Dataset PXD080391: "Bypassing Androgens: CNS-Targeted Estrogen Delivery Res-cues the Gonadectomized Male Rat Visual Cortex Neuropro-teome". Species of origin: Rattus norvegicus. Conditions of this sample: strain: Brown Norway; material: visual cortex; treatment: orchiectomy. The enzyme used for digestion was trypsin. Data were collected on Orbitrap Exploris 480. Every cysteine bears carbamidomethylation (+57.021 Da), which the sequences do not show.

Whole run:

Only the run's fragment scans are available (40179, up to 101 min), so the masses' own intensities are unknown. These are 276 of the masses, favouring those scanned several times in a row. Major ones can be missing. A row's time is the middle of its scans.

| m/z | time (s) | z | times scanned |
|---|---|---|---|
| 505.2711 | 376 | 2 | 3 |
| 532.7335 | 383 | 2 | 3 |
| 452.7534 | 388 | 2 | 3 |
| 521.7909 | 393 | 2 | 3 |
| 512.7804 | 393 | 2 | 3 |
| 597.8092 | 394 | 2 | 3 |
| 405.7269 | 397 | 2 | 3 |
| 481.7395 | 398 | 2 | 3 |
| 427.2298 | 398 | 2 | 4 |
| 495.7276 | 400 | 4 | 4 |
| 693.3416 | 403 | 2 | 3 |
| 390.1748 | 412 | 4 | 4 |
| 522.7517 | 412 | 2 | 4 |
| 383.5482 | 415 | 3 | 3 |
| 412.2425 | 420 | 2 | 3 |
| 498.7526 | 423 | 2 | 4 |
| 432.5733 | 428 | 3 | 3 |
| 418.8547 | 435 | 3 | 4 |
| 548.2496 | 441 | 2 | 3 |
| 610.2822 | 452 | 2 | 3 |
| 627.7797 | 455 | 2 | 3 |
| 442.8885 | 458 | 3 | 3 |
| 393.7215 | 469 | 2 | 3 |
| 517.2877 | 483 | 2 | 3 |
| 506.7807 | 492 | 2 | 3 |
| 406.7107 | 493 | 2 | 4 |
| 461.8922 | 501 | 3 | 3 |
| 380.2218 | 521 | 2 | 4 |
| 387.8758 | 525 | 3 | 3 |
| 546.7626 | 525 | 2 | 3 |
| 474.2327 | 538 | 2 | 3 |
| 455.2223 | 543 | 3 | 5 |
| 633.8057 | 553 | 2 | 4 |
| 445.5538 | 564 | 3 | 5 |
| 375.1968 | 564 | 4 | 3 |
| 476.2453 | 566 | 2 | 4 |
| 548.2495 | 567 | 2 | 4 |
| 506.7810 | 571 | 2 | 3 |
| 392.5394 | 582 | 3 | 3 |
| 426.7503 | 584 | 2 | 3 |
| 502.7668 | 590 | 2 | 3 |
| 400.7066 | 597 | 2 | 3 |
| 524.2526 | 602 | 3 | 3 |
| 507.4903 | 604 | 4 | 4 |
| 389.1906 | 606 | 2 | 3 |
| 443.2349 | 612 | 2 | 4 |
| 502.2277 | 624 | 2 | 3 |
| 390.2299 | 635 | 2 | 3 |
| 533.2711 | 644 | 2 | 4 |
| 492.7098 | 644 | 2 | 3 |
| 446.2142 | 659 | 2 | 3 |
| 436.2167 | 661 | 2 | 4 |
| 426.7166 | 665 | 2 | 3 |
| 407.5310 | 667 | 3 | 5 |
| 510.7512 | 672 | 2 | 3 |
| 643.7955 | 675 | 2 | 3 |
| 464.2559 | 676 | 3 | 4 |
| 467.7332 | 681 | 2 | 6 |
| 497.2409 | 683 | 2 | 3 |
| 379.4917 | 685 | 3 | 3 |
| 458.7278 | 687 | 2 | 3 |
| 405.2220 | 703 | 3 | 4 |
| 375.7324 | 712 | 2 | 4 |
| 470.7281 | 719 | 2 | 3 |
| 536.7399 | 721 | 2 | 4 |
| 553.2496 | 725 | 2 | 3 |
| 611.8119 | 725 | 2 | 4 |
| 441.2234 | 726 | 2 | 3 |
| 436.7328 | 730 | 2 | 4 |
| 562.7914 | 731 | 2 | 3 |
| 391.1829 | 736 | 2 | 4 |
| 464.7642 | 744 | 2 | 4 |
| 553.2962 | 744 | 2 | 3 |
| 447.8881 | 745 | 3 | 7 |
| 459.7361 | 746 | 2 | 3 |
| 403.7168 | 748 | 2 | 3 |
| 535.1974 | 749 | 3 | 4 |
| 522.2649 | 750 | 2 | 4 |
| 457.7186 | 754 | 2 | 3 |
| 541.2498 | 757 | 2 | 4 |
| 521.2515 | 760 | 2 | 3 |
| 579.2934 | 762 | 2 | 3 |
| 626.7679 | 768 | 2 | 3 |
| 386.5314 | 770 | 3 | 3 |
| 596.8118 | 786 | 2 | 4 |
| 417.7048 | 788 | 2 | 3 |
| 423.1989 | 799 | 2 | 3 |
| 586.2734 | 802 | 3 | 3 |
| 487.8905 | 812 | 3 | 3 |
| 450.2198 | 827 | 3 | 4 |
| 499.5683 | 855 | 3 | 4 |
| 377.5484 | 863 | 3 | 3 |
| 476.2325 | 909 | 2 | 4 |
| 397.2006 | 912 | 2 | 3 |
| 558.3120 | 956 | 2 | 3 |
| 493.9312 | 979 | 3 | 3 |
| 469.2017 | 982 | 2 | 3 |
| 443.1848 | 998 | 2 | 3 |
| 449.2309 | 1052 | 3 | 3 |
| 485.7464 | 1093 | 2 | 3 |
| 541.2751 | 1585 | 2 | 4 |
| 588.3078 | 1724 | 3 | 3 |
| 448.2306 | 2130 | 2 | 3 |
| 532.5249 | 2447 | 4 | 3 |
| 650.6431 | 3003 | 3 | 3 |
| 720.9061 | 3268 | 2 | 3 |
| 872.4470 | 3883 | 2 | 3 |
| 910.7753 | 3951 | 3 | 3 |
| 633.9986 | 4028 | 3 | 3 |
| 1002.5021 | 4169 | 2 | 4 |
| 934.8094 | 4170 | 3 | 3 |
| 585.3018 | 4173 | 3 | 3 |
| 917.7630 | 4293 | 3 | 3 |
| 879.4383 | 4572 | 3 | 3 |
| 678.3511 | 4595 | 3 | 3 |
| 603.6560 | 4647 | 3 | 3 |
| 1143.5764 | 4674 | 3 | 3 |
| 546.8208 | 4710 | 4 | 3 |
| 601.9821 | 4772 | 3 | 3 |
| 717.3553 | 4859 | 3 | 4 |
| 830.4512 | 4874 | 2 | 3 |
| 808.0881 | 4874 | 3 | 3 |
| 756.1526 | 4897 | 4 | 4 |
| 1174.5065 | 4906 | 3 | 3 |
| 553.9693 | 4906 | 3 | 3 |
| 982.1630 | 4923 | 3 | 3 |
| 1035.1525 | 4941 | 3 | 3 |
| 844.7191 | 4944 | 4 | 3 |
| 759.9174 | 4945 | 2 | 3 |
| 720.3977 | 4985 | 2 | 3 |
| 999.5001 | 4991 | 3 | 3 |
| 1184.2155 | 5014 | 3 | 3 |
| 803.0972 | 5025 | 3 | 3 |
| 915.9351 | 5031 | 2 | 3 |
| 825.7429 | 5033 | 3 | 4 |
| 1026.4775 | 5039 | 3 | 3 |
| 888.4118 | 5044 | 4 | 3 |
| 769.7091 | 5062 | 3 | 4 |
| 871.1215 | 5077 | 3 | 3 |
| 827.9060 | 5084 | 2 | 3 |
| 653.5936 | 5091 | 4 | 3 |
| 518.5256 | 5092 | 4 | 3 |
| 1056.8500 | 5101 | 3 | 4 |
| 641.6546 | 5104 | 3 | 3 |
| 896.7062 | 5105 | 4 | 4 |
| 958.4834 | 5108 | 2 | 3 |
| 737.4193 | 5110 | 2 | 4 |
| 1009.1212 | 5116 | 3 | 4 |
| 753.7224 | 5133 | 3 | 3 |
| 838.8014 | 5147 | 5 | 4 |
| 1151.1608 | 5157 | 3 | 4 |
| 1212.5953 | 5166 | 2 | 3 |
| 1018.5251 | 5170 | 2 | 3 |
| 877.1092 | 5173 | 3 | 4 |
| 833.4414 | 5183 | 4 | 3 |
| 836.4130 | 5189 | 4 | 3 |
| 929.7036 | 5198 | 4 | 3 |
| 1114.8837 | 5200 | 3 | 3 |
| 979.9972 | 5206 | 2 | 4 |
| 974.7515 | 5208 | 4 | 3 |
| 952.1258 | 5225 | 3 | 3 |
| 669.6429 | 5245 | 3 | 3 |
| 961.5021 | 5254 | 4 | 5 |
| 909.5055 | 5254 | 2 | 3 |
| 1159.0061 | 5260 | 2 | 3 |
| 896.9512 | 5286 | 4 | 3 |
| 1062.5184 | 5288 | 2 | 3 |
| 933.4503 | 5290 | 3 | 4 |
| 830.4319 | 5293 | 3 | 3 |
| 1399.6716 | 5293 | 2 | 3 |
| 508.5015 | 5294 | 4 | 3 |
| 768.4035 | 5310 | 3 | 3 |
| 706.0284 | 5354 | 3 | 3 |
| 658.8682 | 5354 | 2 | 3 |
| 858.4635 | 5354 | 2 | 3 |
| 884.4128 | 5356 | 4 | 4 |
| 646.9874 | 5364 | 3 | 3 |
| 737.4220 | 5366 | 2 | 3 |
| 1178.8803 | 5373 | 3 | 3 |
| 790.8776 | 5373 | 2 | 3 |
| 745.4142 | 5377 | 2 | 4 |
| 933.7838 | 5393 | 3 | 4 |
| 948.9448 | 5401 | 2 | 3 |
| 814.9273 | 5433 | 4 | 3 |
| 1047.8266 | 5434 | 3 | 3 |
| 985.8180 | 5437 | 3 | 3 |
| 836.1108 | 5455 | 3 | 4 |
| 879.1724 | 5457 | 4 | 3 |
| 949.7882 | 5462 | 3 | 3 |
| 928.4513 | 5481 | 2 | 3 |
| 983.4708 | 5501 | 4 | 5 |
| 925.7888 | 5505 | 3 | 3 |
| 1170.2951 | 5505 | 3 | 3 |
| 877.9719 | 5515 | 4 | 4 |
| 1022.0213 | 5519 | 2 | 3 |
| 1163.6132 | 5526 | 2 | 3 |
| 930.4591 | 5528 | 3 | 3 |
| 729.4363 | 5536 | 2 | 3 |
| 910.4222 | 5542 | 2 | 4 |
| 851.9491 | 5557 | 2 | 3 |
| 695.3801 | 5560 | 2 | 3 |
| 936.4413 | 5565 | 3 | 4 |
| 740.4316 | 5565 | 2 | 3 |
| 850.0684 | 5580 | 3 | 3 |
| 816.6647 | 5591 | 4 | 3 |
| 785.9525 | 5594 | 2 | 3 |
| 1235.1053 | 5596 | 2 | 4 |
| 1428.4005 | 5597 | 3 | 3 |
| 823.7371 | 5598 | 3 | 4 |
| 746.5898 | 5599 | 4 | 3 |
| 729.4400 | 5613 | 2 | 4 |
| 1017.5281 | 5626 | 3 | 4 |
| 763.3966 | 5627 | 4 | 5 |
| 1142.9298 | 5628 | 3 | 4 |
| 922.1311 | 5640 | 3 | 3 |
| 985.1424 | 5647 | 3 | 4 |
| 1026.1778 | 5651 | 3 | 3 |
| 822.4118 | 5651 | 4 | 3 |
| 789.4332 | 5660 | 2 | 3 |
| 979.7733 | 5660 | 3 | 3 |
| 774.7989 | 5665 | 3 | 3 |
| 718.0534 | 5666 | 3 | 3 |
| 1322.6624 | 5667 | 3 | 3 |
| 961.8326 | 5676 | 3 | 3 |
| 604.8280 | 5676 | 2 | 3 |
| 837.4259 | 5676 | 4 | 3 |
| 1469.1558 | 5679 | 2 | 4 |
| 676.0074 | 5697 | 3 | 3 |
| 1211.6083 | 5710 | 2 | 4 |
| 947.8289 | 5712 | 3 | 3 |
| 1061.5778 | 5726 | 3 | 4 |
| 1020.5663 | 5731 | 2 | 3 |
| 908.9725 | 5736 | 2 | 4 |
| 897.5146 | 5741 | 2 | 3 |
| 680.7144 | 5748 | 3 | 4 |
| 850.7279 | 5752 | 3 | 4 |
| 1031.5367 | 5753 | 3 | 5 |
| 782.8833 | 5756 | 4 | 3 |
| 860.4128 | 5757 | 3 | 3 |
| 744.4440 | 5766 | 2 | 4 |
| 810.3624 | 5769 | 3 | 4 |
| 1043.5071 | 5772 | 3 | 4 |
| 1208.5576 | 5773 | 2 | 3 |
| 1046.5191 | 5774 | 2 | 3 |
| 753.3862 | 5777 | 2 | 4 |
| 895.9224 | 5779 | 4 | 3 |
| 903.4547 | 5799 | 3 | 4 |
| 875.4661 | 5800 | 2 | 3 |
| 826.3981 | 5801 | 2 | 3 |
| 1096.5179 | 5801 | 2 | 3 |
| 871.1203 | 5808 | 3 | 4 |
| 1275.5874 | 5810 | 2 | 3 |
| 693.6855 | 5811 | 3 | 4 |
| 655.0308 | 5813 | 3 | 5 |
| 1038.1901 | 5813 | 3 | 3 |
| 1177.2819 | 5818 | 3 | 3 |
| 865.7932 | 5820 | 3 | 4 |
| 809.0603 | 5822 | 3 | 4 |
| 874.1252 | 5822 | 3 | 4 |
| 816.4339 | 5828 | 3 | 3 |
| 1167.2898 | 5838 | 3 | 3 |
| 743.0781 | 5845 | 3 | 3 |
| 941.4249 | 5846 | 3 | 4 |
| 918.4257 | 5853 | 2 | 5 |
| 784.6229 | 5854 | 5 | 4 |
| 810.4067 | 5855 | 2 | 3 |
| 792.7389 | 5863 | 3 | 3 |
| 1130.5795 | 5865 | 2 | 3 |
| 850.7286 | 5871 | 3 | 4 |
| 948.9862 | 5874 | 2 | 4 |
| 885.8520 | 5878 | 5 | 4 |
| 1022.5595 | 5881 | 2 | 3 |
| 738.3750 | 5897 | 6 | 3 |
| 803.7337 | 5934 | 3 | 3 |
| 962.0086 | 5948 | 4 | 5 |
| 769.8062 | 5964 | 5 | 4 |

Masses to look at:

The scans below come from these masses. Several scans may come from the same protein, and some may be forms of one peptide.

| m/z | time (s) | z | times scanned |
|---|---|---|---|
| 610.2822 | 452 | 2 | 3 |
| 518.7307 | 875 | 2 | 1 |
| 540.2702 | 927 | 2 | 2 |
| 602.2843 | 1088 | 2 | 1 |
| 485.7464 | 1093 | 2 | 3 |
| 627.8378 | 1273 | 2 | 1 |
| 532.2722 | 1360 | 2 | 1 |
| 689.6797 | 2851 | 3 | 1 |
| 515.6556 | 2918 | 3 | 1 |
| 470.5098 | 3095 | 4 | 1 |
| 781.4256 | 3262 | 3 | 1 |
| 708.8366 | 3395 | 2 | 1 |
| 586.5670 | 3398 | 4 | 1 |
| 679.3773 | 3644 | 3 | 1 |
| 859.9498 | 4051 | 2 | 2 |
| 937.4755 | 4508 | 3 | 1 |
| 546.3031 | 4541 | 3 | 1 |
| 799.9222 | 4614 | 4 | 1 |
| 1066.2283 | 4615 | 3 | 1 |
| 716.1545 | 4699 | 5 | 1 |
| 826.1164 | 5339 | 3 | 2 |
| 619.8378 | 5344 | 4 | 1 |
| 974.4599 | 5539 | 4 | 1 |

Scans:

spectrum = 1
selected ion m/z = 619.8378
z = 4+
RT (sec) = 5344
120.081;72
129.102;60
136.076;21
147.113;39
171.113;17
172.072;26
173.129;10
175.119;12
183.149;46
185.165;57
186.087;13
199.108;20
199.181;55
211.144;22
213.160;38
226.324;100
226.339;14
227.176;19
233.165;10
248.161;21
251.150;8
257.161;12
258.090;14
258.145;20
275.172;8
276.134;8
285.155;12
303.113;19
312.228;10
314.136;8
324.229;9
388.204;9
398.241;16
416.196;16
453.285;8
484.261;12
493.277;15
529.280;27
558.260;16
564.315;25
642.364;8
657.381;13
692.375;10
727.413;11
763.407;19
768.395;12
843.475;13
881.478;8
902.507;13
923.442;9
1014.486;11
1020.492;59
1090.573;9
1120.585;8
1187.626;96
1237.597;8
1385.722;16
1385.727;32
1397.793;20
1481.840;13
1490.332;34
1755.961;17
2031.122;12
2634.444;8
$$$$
Labelled peaks: 175.119 [y1], 1090.573 [y9], 1187.626 [y10], 1385.727 [y12], 558.260 [b5], 768.395 [b7], 881.478 [b8], 902.507 [y16-H2O++]
Candidate peptides: {"MESPIPILPLPTPDSETEKLIR": "strong"}
Source protein: Septin-5 (Septin5, Q9JJM9)

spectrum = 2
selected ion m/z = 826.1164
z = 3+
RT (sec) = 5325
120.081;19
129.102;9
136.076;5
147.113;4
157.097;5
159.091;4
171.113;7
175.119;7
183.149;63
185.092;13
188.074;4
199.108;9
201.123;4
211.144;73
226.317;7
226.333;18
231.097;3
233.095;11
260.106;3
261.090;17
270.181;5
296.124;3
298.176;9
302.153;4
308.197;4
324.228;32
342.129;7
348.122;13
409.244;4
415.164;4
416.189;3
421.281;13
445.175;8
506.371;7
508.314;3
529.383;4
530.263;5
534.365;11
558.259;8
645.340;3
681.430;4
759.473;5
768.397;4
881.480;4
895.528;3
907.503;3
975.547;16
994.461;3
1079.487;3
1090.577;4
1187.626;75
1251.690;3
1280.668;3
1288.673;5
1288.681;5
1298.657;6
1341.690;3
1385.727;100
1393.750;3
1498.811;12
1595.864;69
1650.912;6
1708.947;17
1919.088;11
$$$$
Same neutral mass as scan 1, in a different charge state and at about the same time. The peaks in common include that scan's b5, b7, b8, y1, y9, y10 and y12.
Labelled peaks: 175.119 [y1], 529.383 [y4], 759.473 [y6], 975.547 [y8], 1090.577 [y9], 1187.626 [y10], 1288.673 [y11], 1385.727 [y12], 1498.811 [y13], 1595.864 [y14], 1708.947 [y15], 1919.088 [y17], 261.090 [b2], 348.122 [b3], 445.175 [b4], 558.259 [b5], 768.397 [b7], 881.480 [b8], 233.095 [a2], 530.263 [a5], 157.097 [int SP-CO], 171.113 [int PT-CO], 183.149 [int PI-CO], 185.092 [int SP], 199.108 [int PT], 211.144 [int PI], 231.097 [int ET], 298.176 [int SPI], 308.197 [int PIP], 324.228 [int IPI], 409.244 [int PLPT], 421.281 [int PIPI], 534.365 [int PIPIL]
Candidate peptides: {"MESPIPILPLPTPDSETEKLIR": "very strong"}
Source protein: Septin-5 (Septin5, Q9JJM9)
Probably co-isolated: MGLVDQLVDPLGPGIK (2+), giving 147.113 [y1], 302.153 [b3], 681.430 [y7], 895.528 [y9], 1251.690 [y12]

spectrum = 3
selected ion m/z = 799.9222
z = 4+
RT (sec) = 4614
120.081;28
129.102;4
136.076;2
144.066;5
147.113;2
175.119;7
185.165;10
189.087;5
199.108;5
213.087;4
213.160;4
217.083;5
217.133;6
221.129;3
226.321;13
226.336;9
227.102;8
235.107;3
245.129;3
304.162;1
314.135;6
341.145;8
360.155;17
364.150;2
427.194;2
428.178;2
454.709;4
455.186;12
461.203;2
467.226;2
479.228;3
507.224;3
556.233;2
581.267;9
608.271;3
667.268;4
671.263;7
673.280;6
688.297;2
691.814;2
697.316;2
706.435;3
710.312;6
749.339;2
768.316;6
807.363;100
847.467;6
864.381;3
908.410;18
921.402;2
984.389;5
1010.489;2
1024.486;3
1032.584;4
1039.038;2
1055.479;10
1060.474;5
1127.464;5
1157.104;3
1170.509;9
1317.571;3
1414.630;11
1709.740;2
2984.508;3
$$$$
Labelled peaks: 175.119 [y1], 304.162 [y2], 847.467 [y7], 1032.584 [y9], 2984.508 [y27], 213.160 [b2], 185.165 [a2], 120.081 [imm F]
Candidate peptides: {"IVSGEAQTVHVTPENLQDFVGKPVFTVER": "weak"}
Source protein: Lon protease homolog, mitochondrial (Lonp1, Q924S5), if the peptide is right

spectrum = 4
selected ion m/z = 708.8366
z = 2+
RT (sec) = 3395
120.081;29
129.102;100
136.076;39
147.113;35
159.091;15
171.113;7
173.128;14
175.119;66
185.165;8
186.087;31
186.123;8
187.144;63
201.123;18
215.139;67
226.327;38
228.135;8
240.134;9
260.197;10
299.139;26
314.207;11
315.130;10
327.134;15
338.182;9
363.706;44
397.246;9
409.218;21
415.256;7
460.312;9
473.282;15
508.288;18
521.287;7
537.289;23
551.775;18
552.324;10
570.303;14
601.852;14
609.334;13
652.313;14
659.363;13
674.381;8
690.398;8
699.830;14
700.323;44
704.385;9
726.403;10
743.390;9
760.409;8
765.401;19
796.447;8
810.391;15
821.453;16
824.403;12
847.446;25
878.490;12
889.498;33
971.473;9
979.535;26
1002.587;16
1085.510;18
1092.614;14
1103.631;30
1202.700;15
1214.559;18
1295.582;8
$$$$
Labelled peaks: 175.119 [y1], 570.303 [y4], 726.403 [y5], 363.706 [y5++], 551.775 [y8++], 186.087 [b2], 315.130 [b3], 824.403 [y6-NH3], 971.473 [y7-NH3], 1085.510 [y8-NH3], 1214.559 [y9-NH3], 699.830 [precursor-H2O++], 700.323 [precursor-NH3++], 120.081 [imm F]
Candidate peptides: {"NAENFDRFFTR": "very strong"}
Source protein: Protein kinase C (Prkcb, A0ABK0M331)
Probably co-isolated: TLVTLGKEDLSIK (2+), giving 147.113 [y1], 215.139 [b2], 260.197 [y2], 314.207 [b3], 415.256 [b4], 460.312 [y4], 704.385 [y6], 889.498 [y8], 1002.587 [y9], 1103.631 [y10], 1202.700 [y11]

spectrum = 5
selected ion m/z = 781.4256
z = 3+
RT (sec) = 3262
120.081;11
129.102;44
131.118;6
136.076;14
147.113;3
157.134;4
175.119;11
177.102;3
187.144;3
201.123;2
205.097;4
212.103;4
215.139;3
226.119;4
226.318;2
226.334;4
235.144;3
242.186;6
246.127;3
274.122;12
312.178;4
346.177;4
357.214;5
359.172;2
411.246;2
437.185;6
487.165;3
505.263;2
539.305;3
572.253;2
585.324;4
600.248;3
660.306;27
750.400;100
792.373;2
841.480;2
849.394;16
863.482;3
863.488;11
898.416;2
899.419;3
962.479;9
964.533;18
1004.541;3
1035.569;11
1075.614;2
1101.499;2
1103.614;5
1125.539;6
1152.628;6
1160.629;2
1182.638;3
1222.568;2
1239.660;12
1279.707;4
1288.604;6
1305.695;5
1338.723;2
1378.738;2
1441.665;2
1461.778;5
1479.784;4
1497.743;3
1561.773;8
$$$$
Labelled peaks: 175.119 [y1], 312.178 [y2], 411.246 [y3], 539.305 [y4], 750.400 [y6], 863.482 [y7], 964.533 [y8], 1035.569 [y9], 1182.638 [y10], 1239.660 [y11], 1338.723 [y12], 242.186 [b2], 357.214 [b3], 585.324 [b5], 841.480 [b7], 1004.541 [b8], 1103.614 [b9], 1160.629 [b10], 1378.738 [b12], 1479.784 [b13], 1461.778 [b13-H2O], 1075.614 [a9], 177.102 [int GF-CO], 187.144 [int TL-CO], 205.097 [int GF], 212.103 [int PN], 215.139 [int TL], 120.081 [imm F], 136.076 [imm Y]
Candidate peptides: {"LKDIDKQYVGFATLPNQVHR": "very strong"}
Source protein: a variant or close relative of Septin-5 (Septin5, Q9JJM9)
Probably co-isolated: LCYYIGATDDAATK (2+), giving 147.113 [y1], 274.122 [b2], 437.185 [b3], 505.263 [y5], 600.248 [b4], 792.373 [y8], 849.394 [y9], 962.479 [y10], 1125.539 [y11], 1288.604 [y12]

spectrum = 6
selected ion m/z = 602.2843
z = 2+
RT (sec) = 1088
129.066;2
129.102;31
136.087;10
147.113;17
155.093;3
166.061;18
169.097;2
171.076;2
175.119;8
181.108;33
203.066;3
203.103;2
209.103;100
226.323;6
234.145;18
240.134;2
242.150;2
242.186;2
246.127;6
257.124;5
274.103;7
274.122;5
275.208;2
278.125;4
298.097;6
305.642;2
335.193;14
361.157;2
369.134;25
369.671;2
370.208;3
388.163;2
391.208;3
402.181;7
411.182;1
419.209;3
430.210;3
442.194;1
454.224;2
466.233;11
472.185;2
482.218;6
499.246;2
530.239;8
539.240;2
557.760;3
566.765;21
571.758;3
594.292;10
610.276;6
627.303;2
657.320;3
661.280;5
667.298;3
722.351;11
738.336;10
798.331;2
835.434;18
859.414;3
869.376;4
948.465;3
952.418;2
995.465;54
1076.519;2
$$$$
Labelled peaks: 147.113 [y1], 234.145 [y2], 335.193 [y3], 466.233 [y4], 594.292 [y5], 722.351 [y6], 835.434 [y7], 995.465 [y8], 566.765 [y9++], 209.103 [b2], 369.134 [b3], 482.218 [b4], 610.276 [b5], 305.642 [b5++], 738.336 [b6], 369.671 [b6++], 869.376 [b7], 129.102 [y1-H2O], 557.760 [y9-H2O++], 361.157 [b6-NH3++], 952.418 [b8-H2O], 181.108 [a2], 454.224 [a4], 242.150 [int IQ], 246.127 [int CI-CO], 257.124 [int QQ], 274.122 [int CI], 298.097 [int HC], 370.208 [int IQQ], 388.163 [int QQM], 402.181 [int CIQ], 411.182 [int HCI], 530.239 [int CIQQ], 539.240 [int HCIQ]
Candidate peptides: {"AHCIQQMTSK": "very strong"}
Source protein: Septin-5 (Septin5, Q9JJM9)

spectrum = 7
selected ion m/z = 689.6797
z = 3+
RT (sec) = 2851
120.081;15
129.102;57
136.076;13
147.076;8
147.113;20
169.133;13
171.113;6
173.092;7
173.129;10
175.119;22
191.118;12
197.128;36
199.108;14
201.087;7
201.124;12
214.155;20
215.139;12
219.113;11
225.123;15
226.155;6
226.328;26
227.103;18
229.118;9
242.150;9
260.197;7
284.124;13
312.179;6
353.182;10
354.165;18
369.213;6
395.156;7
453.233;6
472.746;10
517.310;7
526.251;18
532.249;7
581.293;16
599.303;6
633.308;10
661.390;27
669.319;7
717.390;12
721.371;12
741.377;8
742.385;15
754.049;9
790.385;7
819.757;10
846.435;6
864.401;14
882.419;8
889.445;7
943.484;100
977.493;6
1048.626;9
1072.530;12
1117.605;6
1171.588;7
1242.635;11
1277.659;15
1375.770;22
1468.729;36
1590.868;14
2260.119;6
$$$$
Labelled peaks: 147.113 [y1], 517.310 [y4], 717.390 [y6], 846.435 [y7], 943.484 [y8], 1072.530 [y9], 1242.635 [y11], 1468.729 [y13], 242.150 [b2], 599.303 [b5], 882.419 [b8], 129.102 [y1-H2O], 790.385 [y14-H2O++], 225.123 [b2-NH3], 353.182 [b3-H2O], 354.165 [b3-NH3], 453.233 [b4-NH3], 581.293 [b5-H2O], 977.493 [b9-H2O], 214.155 [a2], 284.124 [int PEG], 526.251 [int PEGLE], 669.319 [int PEAENK]
Candidate peptides: {"QLEVEPEGLEPEAENKQK": "very strong"}
Source protein: Lon protease homolog, mitochondrial (Lonp1, Q924S5)

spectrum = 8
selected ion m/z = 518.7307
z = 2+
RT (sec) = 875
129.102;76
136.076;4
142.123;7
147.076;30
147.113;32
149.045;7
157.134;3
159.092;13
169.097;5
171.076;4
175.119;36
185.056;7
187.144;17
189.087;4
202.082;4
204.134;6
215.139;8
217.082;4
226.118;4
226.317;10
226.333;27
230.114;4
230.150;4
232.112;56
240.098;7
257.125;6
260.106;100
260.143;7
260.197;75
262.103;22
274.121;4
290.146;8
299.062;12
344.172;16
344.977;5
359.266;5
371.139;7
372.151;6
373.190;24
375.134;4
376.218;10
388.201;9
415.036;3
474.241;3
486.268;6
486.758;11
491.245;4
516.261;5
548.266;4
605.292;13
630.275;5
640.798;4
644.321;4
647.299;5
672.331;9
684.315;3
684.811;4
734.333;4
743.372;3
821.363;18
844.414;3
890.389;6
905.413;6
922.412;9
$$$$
Labelled peaks: 147.076 [y1], 262.103 [y2], 905.413 [y7], 260.143 [b2], 388.201 [b3], 516.261 [b4], 647.299 [b5], 890.389 [b7], 372.151 [y3-H2O], 630.275 [b5-NH3]
Candidate peptides: {"MKQQMQDQ": "strong"}
Source protein: a variant or close relative of Septin-5 (Septin5, Q9JJM9)
Probably co-isolated: ITSEGGDGATK (2+), giving 147.113 [y1], 215.139 [b2], 376.218 [y4], 491.245 [y5], 548.266 [y6], 605.292 [y7], 734.333 [y8], 821.363 [y9], 922.412 [y10]

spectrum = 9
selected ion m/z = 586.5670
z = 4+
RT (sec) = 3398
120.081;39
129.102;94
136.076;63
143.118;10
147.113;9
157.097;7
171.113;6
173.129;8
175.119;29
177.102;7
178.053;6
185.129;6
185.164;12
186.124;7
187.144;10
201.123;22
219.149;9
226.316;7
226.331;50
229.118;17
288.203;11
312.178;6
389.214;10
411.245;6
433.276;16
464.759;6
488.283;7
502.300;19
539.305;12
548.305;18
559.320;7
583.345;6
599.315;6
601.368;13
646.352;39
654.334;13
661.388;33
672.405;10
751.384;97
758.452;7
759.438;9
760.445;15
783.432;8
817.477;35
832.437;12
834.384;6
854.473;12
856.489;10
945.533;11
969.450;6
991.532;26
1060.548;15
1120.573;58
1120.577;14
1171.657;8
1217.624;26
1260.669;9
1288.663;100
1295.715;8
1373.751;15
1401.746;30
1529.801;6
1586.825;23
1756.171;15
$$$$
Against scan 5, this peptide measures about 0.98 Da heavier. Shared peaks include that scan's y1, y2, y3 and y4. Shifted by that mass: scan 5's y6 to 751.384.
Labelled peaks: 175.119 [y1], 312.178 [y2], 411.245 [y3], 539.305 [y4], 654.334 [y5], 751.384 [y6], 120.081 [imm F], 136.076 [imm Y]
Candidate peptides: {"LKDIDKQYVGFATLPN[Deamidated]QVHR": "strong"}
Source protein: a variant or close relative of Septin-5 (Septin5, Q9JJM9)

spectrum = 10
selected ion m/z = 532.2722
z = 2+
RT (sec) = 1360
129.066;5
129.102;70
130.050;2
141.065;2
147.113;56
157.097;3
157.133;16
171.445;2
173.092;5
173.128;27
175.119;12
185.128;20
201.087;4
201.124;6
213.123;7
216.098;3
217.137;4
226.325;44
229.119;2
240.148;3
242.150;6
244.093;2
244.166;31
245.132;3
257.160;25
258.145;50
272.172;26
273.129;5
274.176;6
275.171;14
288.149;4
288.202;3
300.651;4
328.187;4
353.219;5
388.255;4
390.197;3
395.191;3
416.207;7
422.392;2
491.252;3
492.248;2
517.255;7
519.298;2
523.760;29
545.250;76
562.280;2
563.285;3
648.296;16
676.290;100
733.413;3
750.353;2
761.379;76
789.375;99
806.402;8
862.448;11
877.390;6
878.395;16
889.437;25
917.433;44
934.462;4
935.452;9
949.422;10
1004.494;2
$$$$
Labelled peaks: 147.113 [y1], 275.171 [y2], 388.255 [y3], 519.298 [y4], 288.149 [b2], 416.207 [b3], 545.250 [b4], 273.129 [b4++], 676.290 [b5], 789.375 [b6], 395.191 [b6++], 917.433 [b7], 129.102 [y1-H2O], 257.160 [y2-H2O], 258.145 [y2-NH3], 517.255 [a4], 648.296 [a5], 761.379 [a6], 889.437 [a7], 523.760 [precursor-NH3++], 217.137 [int ML-CO], 242.150 [int LQ], 245.132 [int ML]
Candidate peptides: {"RMQEMLQK": "very strong"}
Source protein: Septin-5 (Septin5, Q9JJM9)

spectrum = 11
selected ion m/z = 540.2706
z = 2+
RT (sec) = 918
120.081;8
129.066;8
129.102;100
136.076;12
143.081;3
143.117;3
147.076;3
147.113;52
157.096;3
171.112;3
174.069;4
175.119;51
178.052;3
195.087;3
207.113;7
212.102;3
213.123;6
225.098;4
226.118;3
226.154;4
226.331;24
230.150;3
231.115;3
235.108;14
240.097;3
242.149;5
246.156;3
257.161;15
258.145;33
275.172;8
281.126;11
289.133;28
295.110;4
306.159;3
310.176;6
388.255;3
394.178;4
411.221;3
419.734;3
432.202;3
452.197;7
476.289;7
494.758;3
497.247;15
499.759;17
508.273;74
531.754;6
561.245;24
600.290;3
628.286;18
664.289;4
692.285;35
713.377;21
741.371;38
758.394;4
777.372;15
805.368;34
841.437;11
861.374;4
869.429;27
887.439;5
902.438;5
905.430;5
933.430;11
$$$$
Relative to scan 10, the neutral mass is about 16.00 Da heavier. Recurring here: that scan's y1, y2 and y3. Shifted by that mass, divided by the ion's charge: scan 10's b3 to 432.202, b4 to 561.245, b4++ to 281.126, b5 to 692.285, b6 to 805.368.
Labelled peaks: 147.113 [y1], 275.172 [y2], 388.255 [y3], 432.202 [b3], 561.245 [b4], 281.126 [b4++], 692.285 [b5], 805.368 [b6], 933.430 [b7], 129.102 [y1-H2O], 257.161 [y2-H2O], 258.145 [y2-NH3], 905.430 [y7-H2O], 497.247 [b4-CH4SO], 628.286 [b5-CH4SO], 741.371 [b6-CH4SO], 869.429 [b7-CH4SO], 664.289 [a5], 777.372 [a6], 508.273 [precursor-CH4SO++], 531.754 [precursor-NH3++]
Candidate peptides: {"RM[Oxidation]QEMLQK": "very strong"}
Source protein: Septin-5 (Septin5, Q9JJM9)

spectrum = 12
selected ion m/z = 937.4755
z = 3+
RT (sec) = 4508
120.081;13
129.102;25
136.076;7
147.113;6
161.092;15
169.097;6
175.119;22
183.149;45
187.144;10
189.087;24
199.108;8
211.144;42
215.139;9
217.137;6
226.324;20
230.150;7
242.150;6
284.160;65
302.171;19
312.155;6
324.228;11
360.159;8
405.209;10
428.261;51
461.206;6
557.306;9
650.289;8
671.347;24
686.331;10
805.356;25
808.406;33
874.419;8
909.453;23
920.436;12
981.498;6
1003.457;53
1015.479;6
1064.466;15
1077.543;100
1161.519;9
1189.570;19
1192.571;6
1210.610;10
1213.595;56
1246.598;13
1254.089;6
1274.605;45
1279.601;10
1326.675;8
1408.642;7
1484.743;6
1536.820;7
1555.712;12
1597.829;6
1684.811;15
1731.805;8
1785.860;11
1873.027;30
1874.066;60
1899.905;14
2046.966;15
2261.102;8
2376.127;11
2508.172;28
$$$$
Labelled peaks: 147.113 [y1], 805.356 [y7], 1003.457 [y9], 1213.595 [y11], 1326.675 [y12], 1536.820 [y14], 215.139 [b2], 1064.466 [b9], 1161.519 [b10], 1274.605 [b11], 686.331 [b12++], 1484.743 [b13], 1597.829 [b14], 129.102 [y1-H2O], 1210.610 [b11-CH4SO], 187.144 [a2], 324.228 [int IPI]
Candidate peptides: {"LTQDSRM[Oxidation]ESPIPILPLPTPDSETEK": "strong"}
Source protein: Septin-5 (Septin5, Q9JJM9)
Probably co-isolated: STLMDTLFNTKFESDPATHNEPGVR (3+), giving 175.119 [y1], 189.087 [b2], 302.171 [b3], 428.261 [y4], 557.306 [y5], 671.347 [y6], 808.406 [y7], 909.453 [y8], 1077.543 [y10], 1192.571 [y11], 1279.601 [y12], 1408.642 [y13], 1555.712 [y14]

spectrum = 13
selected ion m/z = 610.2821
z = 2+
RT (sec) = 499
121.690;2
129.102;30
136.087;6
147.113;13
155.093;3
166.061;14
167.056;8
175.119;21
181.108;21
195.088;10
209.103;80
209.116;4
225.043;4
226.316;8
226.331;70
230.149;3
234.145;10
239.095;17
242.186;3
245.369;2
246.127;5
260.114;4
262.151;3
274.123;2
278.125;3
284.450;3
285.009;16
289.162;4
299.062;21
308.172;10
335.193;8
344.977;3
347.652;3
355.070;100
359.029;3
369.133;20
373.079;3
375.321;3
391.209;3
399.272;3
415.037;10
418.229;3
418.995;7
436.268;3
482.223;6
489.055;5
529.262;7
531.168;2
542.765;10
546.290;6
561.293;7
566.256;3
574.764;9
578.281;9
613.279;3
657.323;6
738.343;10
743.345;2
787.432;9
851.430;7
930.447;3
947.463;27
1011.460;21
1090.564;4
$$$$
Relative to scan 6, this peptide measures about 16.00 Da heavier. Shared peaks include that scan's b2, b3, b4, b6, y1, y2 and y3. Shifted by that mass, divided by the ion's charge: that scan's y7 to 851.430, y8 to 1011.460, y9++ to 574.764.
Labelled peaks: 147.113 [y1], 234.145 [y2], 335.193 [y3], 851.430 [y7], 1011.460 [y8], 574.764 [y9++], 209.103 [b2], 369.133 [b3], 482.223 [b4], 738.343 [b6], 129.102 [y1-H2O], 418.229 [y4-CH4SO], 546.290 [y5-CH4SO], 787.432 [y7-CH4SO], 947.463 [y8-CH4SO], 542.765 [y9-CH4SO++], 566.256 [y9-NH3++], 181.108 [a2], 578.281 [precursor-CH4SO++]
Candidate peptides: {"AHCIQQM[Oxidation]TSK": "very strong"}
Source protein: Septin-5 (Septin5, Q9JJM9)

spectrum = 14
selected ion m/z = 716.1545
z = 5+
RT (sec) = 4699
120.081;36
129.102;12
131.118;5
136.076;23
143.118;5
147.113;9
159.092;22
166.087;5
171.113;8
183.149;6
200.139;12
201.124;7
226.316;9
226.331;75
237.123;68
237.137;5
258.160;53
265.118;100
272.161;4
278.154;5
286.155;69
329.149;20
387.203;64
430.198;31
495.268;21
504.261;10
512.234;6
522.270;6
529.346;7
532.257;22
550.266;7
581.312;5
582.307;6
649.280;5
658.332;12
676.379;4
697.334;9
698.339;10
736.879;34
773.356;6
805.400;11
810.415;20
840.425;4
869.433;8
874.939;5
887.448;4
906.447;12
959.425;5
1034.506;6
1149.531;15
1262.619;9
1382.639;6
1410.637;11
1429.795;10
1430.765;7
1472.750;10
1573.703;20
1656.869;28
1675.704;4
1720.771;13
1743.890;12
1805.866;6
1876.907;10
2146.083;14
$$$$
Labelled peaks: 147.113 [y1], 278.154 [y2], 581.312 [y5], 1656.869 [y15], 1743.890 [y16], 840.425 [b7], 649.280 [b10++], 1410.637 [b11], 1573.703 [b12], 1720.771 [b13], 129.102 [y1-H2O], 200.139 [a2], 1382.639 [a11], 120.081 [imm F], 136.076 [imm Y]
Candidate peptides: {"NIQDNRVHCCLYFISPFGHGLRPVDVGFMK": "strong"}
Source protein: Septin-5 (Septin5, Q9JJM9)
Probably co-isolated: LGTEEFPLIDQTFYPNHK (3+), giving 171.113 [b2], 272.161 [b3], 495.268 [y4], 658.332 [y5], 805.400 [y6], 887.448 [b8], 906.447 [y7], 1034.506 [y8], 1149.531 [y9], 1262.619 [y10], 1472.750 [y12]

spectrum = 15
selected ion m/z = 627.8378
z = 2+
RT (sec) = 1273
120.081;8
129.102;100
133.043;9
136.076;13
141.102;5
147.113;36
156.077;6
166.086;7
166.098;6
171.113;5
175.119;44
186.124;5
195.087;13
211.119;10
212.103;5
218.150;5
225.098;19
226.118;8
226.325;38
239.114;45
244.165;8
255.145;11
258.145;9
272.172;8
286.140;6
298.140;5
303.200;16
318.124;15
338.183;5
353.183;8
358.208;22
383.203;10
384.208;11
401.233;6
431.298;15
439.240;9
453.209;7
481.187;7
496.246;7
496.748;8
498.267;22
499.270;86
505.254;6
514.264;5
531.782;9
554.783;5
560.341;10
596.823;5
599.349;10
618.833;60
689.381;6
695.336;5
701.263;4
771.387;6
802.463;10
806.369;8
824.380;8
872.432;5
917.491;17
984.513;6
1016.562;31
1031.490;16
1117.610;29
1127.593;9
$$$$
Labelled peaks: 147.113 [y1], 303.200 [y3], 431.298 [y4], 560.341 [y5], 689.381 [y6], 802.463 [y7], 917.491 [y8], 1016.562 [y9], 1117.610 [y10], 239.114 [b2], 338.183 [b3], 453.209 [b4], 695.336 [b6], 824.380 [b7], 505.254 [b9++], 554.783 [b10++], 129.102 [y1-H2O], 806.369 [b7-H2O], 496.246 [b9-H2O++], 211.119 [a2], 618.833 [precursor-H2O++], 496.748 [b9-H2O++ isotope]
Candidate peptides: {"HTVDIEEKGVK": "very strong"}
Source protein: Septin-5 (Septin5, Q9JJM9)

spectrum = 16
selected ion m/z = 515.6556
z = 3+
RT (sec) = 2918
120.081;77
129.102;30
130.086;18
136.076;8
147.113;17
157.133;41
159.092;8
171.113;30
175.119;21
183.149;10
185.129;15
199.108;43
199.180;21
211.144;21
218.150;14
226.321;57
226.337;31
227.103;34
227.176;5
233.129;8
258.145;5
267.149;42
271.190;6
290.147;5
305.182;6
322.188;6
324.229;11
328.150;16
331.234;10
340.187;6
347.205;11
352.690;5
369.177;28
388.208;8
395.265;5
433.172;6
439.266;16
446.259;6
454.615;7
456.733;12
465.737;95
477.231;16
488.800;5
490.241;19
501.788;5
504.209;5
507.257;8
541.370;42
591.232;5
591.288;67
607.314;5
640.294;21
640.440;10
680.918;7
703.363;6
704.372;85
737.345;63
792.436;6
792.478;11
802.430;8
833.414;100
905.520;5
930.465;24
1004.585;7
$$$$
Labelled peaks: 147.113 [y1], 218.150 [y2], 331.234 [y3], 541.370 [y5], 271.190 [y5++], 640.440 [y6], 680.918 [y12++], 185.129 [b2], 322.188 [b3], 792.436 [b7], 905.520 [b8], 1004.585 [b9], 129.102 [y1-H2O], 130.086 [y1-NH3], 388.208 [b7-NH3++], 157.133 [a2]
Candidate peptides: {"ALHEKVNIVPLIAK": "very strong"}
Source protein: Septin-5 (Septin5, Q9JJM9)
Probably co-isolated: TPELTWER (2+), giving 175.119 [y1], 199.108 [b2], 328.150 [b3], 490.241 [y3], 591.288 [y4], 704.372 [y5], 833.414 [y6], 930.465 [y7]

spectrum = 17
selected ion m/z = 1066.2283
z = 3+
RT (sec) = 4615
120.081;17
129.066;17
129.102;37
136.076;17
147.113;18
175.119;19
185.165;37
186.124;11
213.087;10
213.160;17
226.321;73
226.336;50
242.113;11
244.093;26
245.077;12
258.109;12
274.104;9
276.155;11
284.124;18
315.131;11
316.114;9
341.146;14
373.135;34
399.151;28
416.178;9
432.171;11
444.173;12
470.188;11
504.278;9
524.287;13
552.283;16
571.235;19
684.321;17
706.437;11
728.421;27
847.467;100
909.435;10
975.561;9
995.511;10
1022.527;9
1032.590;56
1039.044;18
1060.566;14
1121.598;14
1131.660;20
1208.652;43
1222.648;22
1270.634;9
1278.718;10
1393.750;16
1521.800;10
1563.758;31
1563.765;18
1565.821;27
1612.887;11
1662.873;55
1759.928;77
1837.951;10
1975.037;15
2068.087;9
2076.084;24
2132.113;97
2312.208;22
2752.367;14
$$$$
Labelled peaks: 175.119 [y1], 504.278 [y4], 847.467 [y7], 975.561 [y8], 1032.590 [y9], 1131.660 [y10], 1278.718 [y11], 1393.750 [y12], 1521.800 [y13], 1975.037 [y17], 2076.084 [y18], 2312.208 [y20], 995.511 [y27+++], 213.160 [b2], 1022.527 [b10], 1121.598 [b11], 1222.648 [b12], 185.165 [a2], 258.109 [int GEA], 274.104 [int SGE], 341.146 [int PEN], 120.081 [imm F]
Candidate peptides: {"IVSGEAQTVHVTPENLQDFVGKPVFTVER": "very strong"}
Source protein: Lon protease homolog, mitochondrial (Lonp1, Q924S5)

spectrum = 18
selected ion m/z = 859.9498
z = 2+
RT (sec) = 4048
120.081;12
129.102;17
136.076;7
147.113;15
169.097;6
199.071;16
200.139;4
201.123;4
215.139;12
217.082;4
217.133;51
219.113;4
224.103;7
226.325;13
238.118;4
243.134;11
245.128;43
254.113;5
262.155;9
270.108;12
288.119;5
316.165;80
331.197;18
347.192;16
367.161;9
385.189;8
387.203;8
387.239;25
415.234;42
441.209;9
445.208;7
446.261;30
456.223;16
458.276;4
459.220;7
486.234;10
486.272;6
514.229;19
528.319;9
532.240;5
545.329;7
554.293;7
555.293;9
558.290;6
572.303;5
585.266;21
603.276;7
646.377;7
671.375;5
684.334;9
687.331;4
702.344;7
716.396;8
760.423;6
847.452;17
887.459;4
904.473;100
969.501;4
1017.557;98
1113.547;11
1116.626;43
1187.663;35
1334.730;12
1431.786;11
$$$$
Labelled peaks: 147.113 [y1], 347.192 [y3], 446.261 [y4], 545.329 [y5], 646.377 [y6], 760.423 [y7], 847.452 [y8], 904.473 [y9], 1017.557 [y10], 1116.626 [y11], 1187.663 [y12], 1334.730 [y13], 1431.786 [y14], 716.396 [y14++], 217.082 [b2], 288.119 [b3], 532.240 [b5], 603.276 [b6], 702.344 [b7], 129.102 [y1-H2O], 200.139 [y2-H2O], 201.123 [y2-NH3], 199.071 [b2-H2O], 270.108 [b3-H2O], 367.161 [b4-H2O], 514.229 [b5-H2O], 585.266 [b6-H2O], 684.334 [b7-H2O], 169.097 [int AP], 217.133 [int PF-CO], 219.113 [int FA], 245.128 [int PF], 316.165 [int APF], 387.203 [int APFA], 415.234 [int PFAV], 528.319 [int PFAVI], 120.081 [imm F]
Candidate peptides: {"ESAPFAVIGSNTVVEAK": "very strong"}
Source protein: Septin-5 (Septin5, Q9JJM9)

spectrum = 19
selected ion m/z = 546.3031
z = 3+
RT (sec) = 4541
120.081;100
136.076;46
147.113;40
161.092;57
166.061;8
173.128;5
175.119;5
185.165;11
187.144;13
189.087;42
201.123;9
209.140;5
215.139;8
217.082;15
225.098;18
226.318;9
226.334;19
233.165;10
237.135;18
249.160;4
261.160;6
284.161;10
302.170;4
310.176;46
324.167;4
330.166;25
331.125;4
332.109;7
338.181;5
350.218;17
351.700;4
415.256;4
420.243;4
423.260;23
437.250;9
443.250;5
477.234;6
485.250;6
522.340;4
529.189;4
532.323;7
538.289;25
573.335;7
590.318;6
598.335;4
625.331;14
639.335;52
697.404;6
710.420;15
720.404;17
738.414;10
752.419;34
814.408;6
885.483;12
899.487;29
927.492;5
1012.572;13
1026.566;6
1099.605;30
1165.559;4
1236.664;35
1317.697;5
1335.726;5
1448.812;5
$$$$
Labelled peaks: 147.113 [y1], 310.176 [y2], 423.260 [y3], 639.335 [y5], 752.419 [y6], 899.487 [y7], 1012.572 [y8], 1236.664 [y10], 1335.726 [y11], 1448.812 [y12], 189.087 [b2], 302.170 [b3], 625.331 [b6], 738.414 [b7], 885.483 [b8], 443.250 [b8++], 1099.605 [b10], 284.161 [b3-H2O], 720.404 [b7-H2O], 161.092 [a2], 710.420 [a7], 173.128 [int SL-CO], 187.144 [int TL-CO], 201.123 [int SL], 209.140 [int VH-CO], 215.139 [int TL], 217.082 [int TD], 225.098 [int HS], 233.165 [int LF-CO], 237.135 [int VH], 261.160 [int LF], 324.167 [int VHS], 330.166 [int LTD], 338.181 [int HSL], 350.218 [int LVH], 437.250 [int LVHS], 477.234 [int FLTD], 485.250 [int HSLF], 120.081 [imm F], 136.076 [imm Y]
Candidate peptides: {"STLVHSLFLTDLYK": "very strong"}
Source protein: Septin-5 (Septin5, Q9JJM9)

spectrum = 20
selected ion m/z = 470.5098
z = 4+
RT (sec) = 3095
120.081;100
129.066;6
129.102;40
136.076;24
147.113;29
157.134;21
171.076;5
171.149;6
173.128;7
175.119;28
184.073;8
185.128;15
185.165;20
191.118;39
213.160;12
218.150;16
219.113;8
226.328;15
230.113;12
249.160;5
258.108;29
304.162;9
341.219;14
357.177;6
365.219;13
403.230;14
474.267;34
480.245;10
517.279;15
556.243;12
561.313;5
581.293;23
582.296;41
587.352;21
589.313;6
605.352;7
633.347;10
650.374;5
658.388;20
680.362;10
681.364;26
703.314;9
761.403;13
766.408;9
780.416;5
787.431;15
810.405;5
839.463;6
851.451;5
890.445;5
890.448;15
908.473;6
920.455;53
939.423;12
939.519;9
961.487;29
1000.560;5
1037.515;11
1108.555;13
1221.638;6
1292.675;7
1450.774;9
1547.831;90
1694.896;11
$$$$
Labelled peaks: 175.119 [y1], 304.162 [y2], 403.230 [y3], 474.267 [y4], 587.352 [y5], 658.388 [y6], 787.431 [y7], 1450.774 [y12], 1547.831 [y13], 1694.896 [y14], 589.313 [y15+++], 185.128 [b2], 1221.638 [b10], 1292.675 [b11], 582.296 [y10-H2O++], 157.134 [a2], 191.118 [int AF-CO], 219.113 [int AF], 230.113 [int QE-CO], 258.108 [int QE], 633.347 [int PLREH], 761.403 [int PLREHQ], 120.081 [imm F]
Candidate peptides: {"IAFPLREHQEALAVER": "very strong"}
Source protein: Lon protease homolog, mitochondrial (Lonp1, Q924S5)

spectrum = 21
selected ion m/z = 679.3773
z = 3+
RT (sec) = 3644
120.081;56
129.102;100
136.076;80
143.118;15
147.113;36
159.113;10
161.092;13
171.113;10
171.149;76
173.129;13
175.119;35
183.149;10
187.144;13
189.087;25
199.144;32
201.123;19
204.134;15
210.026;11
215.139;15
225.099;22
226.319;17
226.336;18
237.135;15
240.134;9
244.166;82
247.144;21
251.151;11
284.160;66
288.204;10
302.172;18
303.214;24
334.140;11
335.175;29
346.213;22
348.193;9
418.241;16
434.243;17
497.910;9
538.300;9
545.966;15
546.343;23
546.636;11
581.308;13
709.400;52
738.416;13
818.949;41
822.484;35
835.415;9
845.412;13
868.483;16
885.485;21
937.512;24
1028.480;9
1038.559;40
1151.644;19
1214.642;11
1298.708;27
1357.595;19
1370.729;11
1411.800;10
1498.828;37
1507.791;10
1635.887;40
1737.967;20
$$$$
Against scan 19, the neutral mass is about 399.22 Da heavier. The peaks in common include scan 19's b2, b3, b7, b8 and y1. Shifted by that mass: scan 19's y2 to 709.400 (y5 here), y3 to 822.484 (y6 here), y5 to 1038.559 (y8 here), y6 to 1151.644 (y9 here), y7 to 1298.708 (y10 here).
Labelled peaks: 147.113 [y1], 303.214 [y2], 418.241 [y3], 709.400 [y5], 822.484 [y6], 937.512 [y7], 1038.559 [y8], 1151.644 [y9], 1298.708 [y10], 1411.800 [y11], 1498.828 [y12], 1635.887 [y13], 189.087 [b2], 302.172 [b3], 538.300 [b5], 738.416 [b7], 885.485 [b8], 1214.642 [b11], 129.102 [y1-H2O], 284.160 [b3-H2O], 434.243 [b8-H2O++], 161.092 [a2], 173.129 [int SL-CO], 187.144 [int TL-CO], 201.123 [int SL], 215.139 [int TL], 225.099 [int HS], 237.135 [int VH], 348.193 [int SLF], 120.081 [imm F], 136.076 [imm Y]
Candidate peptides: {"STLVHSLFLTDLYKDRK": "very strong"}
Source protein: Septin-5 (Septin5, Q9JJM9)

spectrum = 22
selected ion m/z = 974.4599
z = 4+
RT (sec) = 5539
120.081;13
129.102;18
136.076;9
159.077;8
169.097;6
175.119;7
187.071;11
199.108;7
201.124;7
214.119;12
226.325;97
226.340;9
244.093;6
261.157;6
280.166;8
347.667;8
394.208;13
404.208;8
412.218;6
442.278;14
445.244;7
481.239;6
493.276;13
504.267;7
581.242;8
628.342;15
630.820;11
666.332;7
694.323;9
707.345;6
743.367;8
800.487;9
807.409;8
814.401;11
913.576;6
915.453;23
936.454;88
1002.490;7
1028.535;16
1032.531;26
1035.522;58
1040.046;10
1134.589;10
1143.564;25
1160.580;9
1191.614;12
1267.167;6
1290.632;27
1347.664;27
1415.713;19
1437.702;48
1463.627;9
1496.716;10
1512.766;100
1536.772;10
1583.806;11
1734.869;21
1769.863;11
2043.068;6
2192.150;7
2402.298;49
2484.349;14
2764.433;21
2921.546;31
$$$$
Labelled peaks: 1032.531 [y9], 1160.580 [y10], 1415.713 [y13], 1512.766 [y14], 1583.806 [y15], 1769.863 [y17], 1002.490 [y19++], 187.071 [b2], 244.093 [b3], 1463.627 [b14], 129.102 [y1-H2O], 1143.564 [y10-NH3], 159.077 [a2], 481.239 [int PPASQ], 120.081 [imm F], 136.076 [imm Y]
Candidate peptides: {"DAGSYLMMEHVTGALSDLSFGEAPPASQPSLSSEERK": "strong"}
Source protein: Glycogenin-1 (Gyg1, O08730)
Probably co-isolated: VNPTVFFDITADGEPLGR (2+), giving 175.119 [y1], 214.119 [b2], 412.218 [b4], 442.278 [y4], 628.342 [y6], 743.367 [y7], 814.401 [y8], 915.453 [y9], 1028.535 [y10], 1134.589 [b10], 1290.632 [y12], 1437.702 [y13], 1536.772 [y14], 1734.869 [y16]

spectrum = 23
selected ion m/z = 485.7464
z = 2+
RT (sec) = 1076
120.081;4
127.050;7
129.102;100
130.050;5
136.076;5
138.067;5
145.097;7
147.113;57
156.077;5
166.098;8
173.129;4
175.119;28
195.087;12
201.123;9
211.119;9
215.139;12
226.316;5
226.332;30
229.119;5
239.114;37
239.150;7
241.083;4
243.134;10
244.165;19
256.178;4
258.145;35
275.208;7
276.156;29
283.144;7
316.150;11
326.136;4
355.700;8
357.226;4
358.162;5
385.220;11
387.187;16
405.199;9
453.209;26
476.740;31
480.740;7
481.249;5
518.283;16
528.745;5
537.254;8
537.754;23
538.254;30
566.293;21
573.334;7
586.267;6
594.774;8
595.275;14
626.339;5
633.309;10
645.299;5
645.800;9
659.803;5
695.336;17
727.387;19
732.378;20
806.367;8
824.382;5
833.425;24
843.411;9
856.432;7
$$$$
Relative to scan 15, this peptide measures about 284.18 Da lighter. The peaks in common include scan 15's b2, b4, b6, b7 and y1. Moved by the same mass: scan 15's y5 to 276.156 (y2 here), y6 to 405.199 (y3 here), y7 to 518.283 (y4 here), y8 to 633.309 (y5 here), y9 to 732.378 (y6 here).
Labelled peaks: 147.113 [y1], 276.156 [y2], 405.199 [y3], 518.283 [y4], 633.309 [y5], 732.378 [y6], 833.425 [y7], 239.114 [b2], 453.209 [b4], 566.293 [b5], 695.336 [b6], 824.382 [b7], 129.102 [y1-H2O], 258.145 [y2-H2O], 387.187 [y3-H2O], 806.367 [b7-H2O], 211.119 [a2], 476.740 [precursor-H2O++], 173.129 [int TV-CO], 201.123 [int TV], 215.139 [int IE-CO], 229.119 [int DI], 243.134 [int IE], 316.150 [int TVD], 358.162 [int DIE]
Candidate peptides: {"HTVDIEEK": "very strong"}
Source protein: Septin-5 (Septin5, Q9JJM9)

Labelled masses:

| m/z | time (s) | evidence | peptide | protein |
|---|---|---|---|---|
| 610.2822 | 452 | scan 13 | AHCIQQM[Oxidation]TSK | Septin5 |
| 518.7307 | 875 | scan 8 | MKQQMQDQ | a variant or close relative of Septin5 |
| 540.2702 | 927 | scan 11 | RM[Oxidation]QEMLQK | Septin5 |
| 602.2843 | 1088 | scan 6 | AHCIQQMTSK | Septin5 |
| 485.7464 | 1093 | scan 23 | HTVDIEEK | Septin5 |
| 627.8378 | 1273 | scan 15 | HTVDIEEKGVK | Septin5 |
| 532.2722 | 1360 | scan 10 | RMQEMLQK | Septin5 |
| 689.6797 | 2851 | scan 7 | QLEVEPEGLEPEAENKQK | Lonp1 |
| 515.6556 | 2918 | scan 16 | ALHEKVNIVPLIAK | Septin5 |
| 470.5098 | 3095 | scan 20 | IAFPLREHQEALAVER | Lonp1 |
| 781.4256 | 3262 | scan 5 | LKDIDKQYVGFATLPNQVHR | a variant or close relative of Septin5 |
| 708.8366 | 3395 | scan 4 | NAENFDRFFTR | Prkcb |
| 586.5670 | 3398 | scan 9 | LKDIDKQYVGFATLPN[Deamidated]QVHR | a variant or close relative of Septin5 |
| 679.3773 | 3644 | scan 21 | STLVHSLFLTDLYKDRK | Septin5 |
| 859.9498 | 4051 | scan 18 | ESAPFAVIGSNTVVEAK | Septin5 |
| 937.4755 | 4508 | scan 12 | LTQDSRM[Oxidation]ESPIPILPLPTPDSETEK | Septin5 |
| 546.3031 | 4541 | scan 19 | STLVHSLFLTDLYK | Septin5 |
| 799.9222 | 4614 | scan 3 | IVSGEAQTVHVTPENLQDFVGKPVFTVER (uncertain) | Lonp1, if the peptide is right |
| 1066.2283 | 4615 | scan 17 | IVSGEAQTVHVTPENLQDFVGKPVFTVER | Lonp1 |
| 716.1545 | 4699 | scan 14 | NIQDNRVHCCLYFISPFGHGLRPVDVGFMK | Septin5 |
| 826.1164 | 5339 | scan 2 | MESPIPILPLPTPDSETEKLIR | Septin5 |
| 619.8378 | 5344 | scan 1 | MESPIPILPLPTPDSETEKLIR | Septin5 |
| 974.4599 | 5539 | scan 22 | DAGSYLMMEHVTGALSDLSFGEAPPASQPSLSSEERK | Gyg1 |

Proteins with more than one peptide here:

- Scans 1, 2, 5, 6, 8, 9, 10, 11, 12, 13, 14, 15, 16, 18, 19, 21 and 23: 13 peptides of Septin-5 (Septin5, Q9JJM9) or of its close relatives.
- Scans 7, 17 and 20: 3 peptides of Lon protease homolog, mitochondrial (Lonp1, Q924S5). These scans cover residues 207-224, 717-745 and 935-950 of its 950 residues. Scan 3 may belong here too.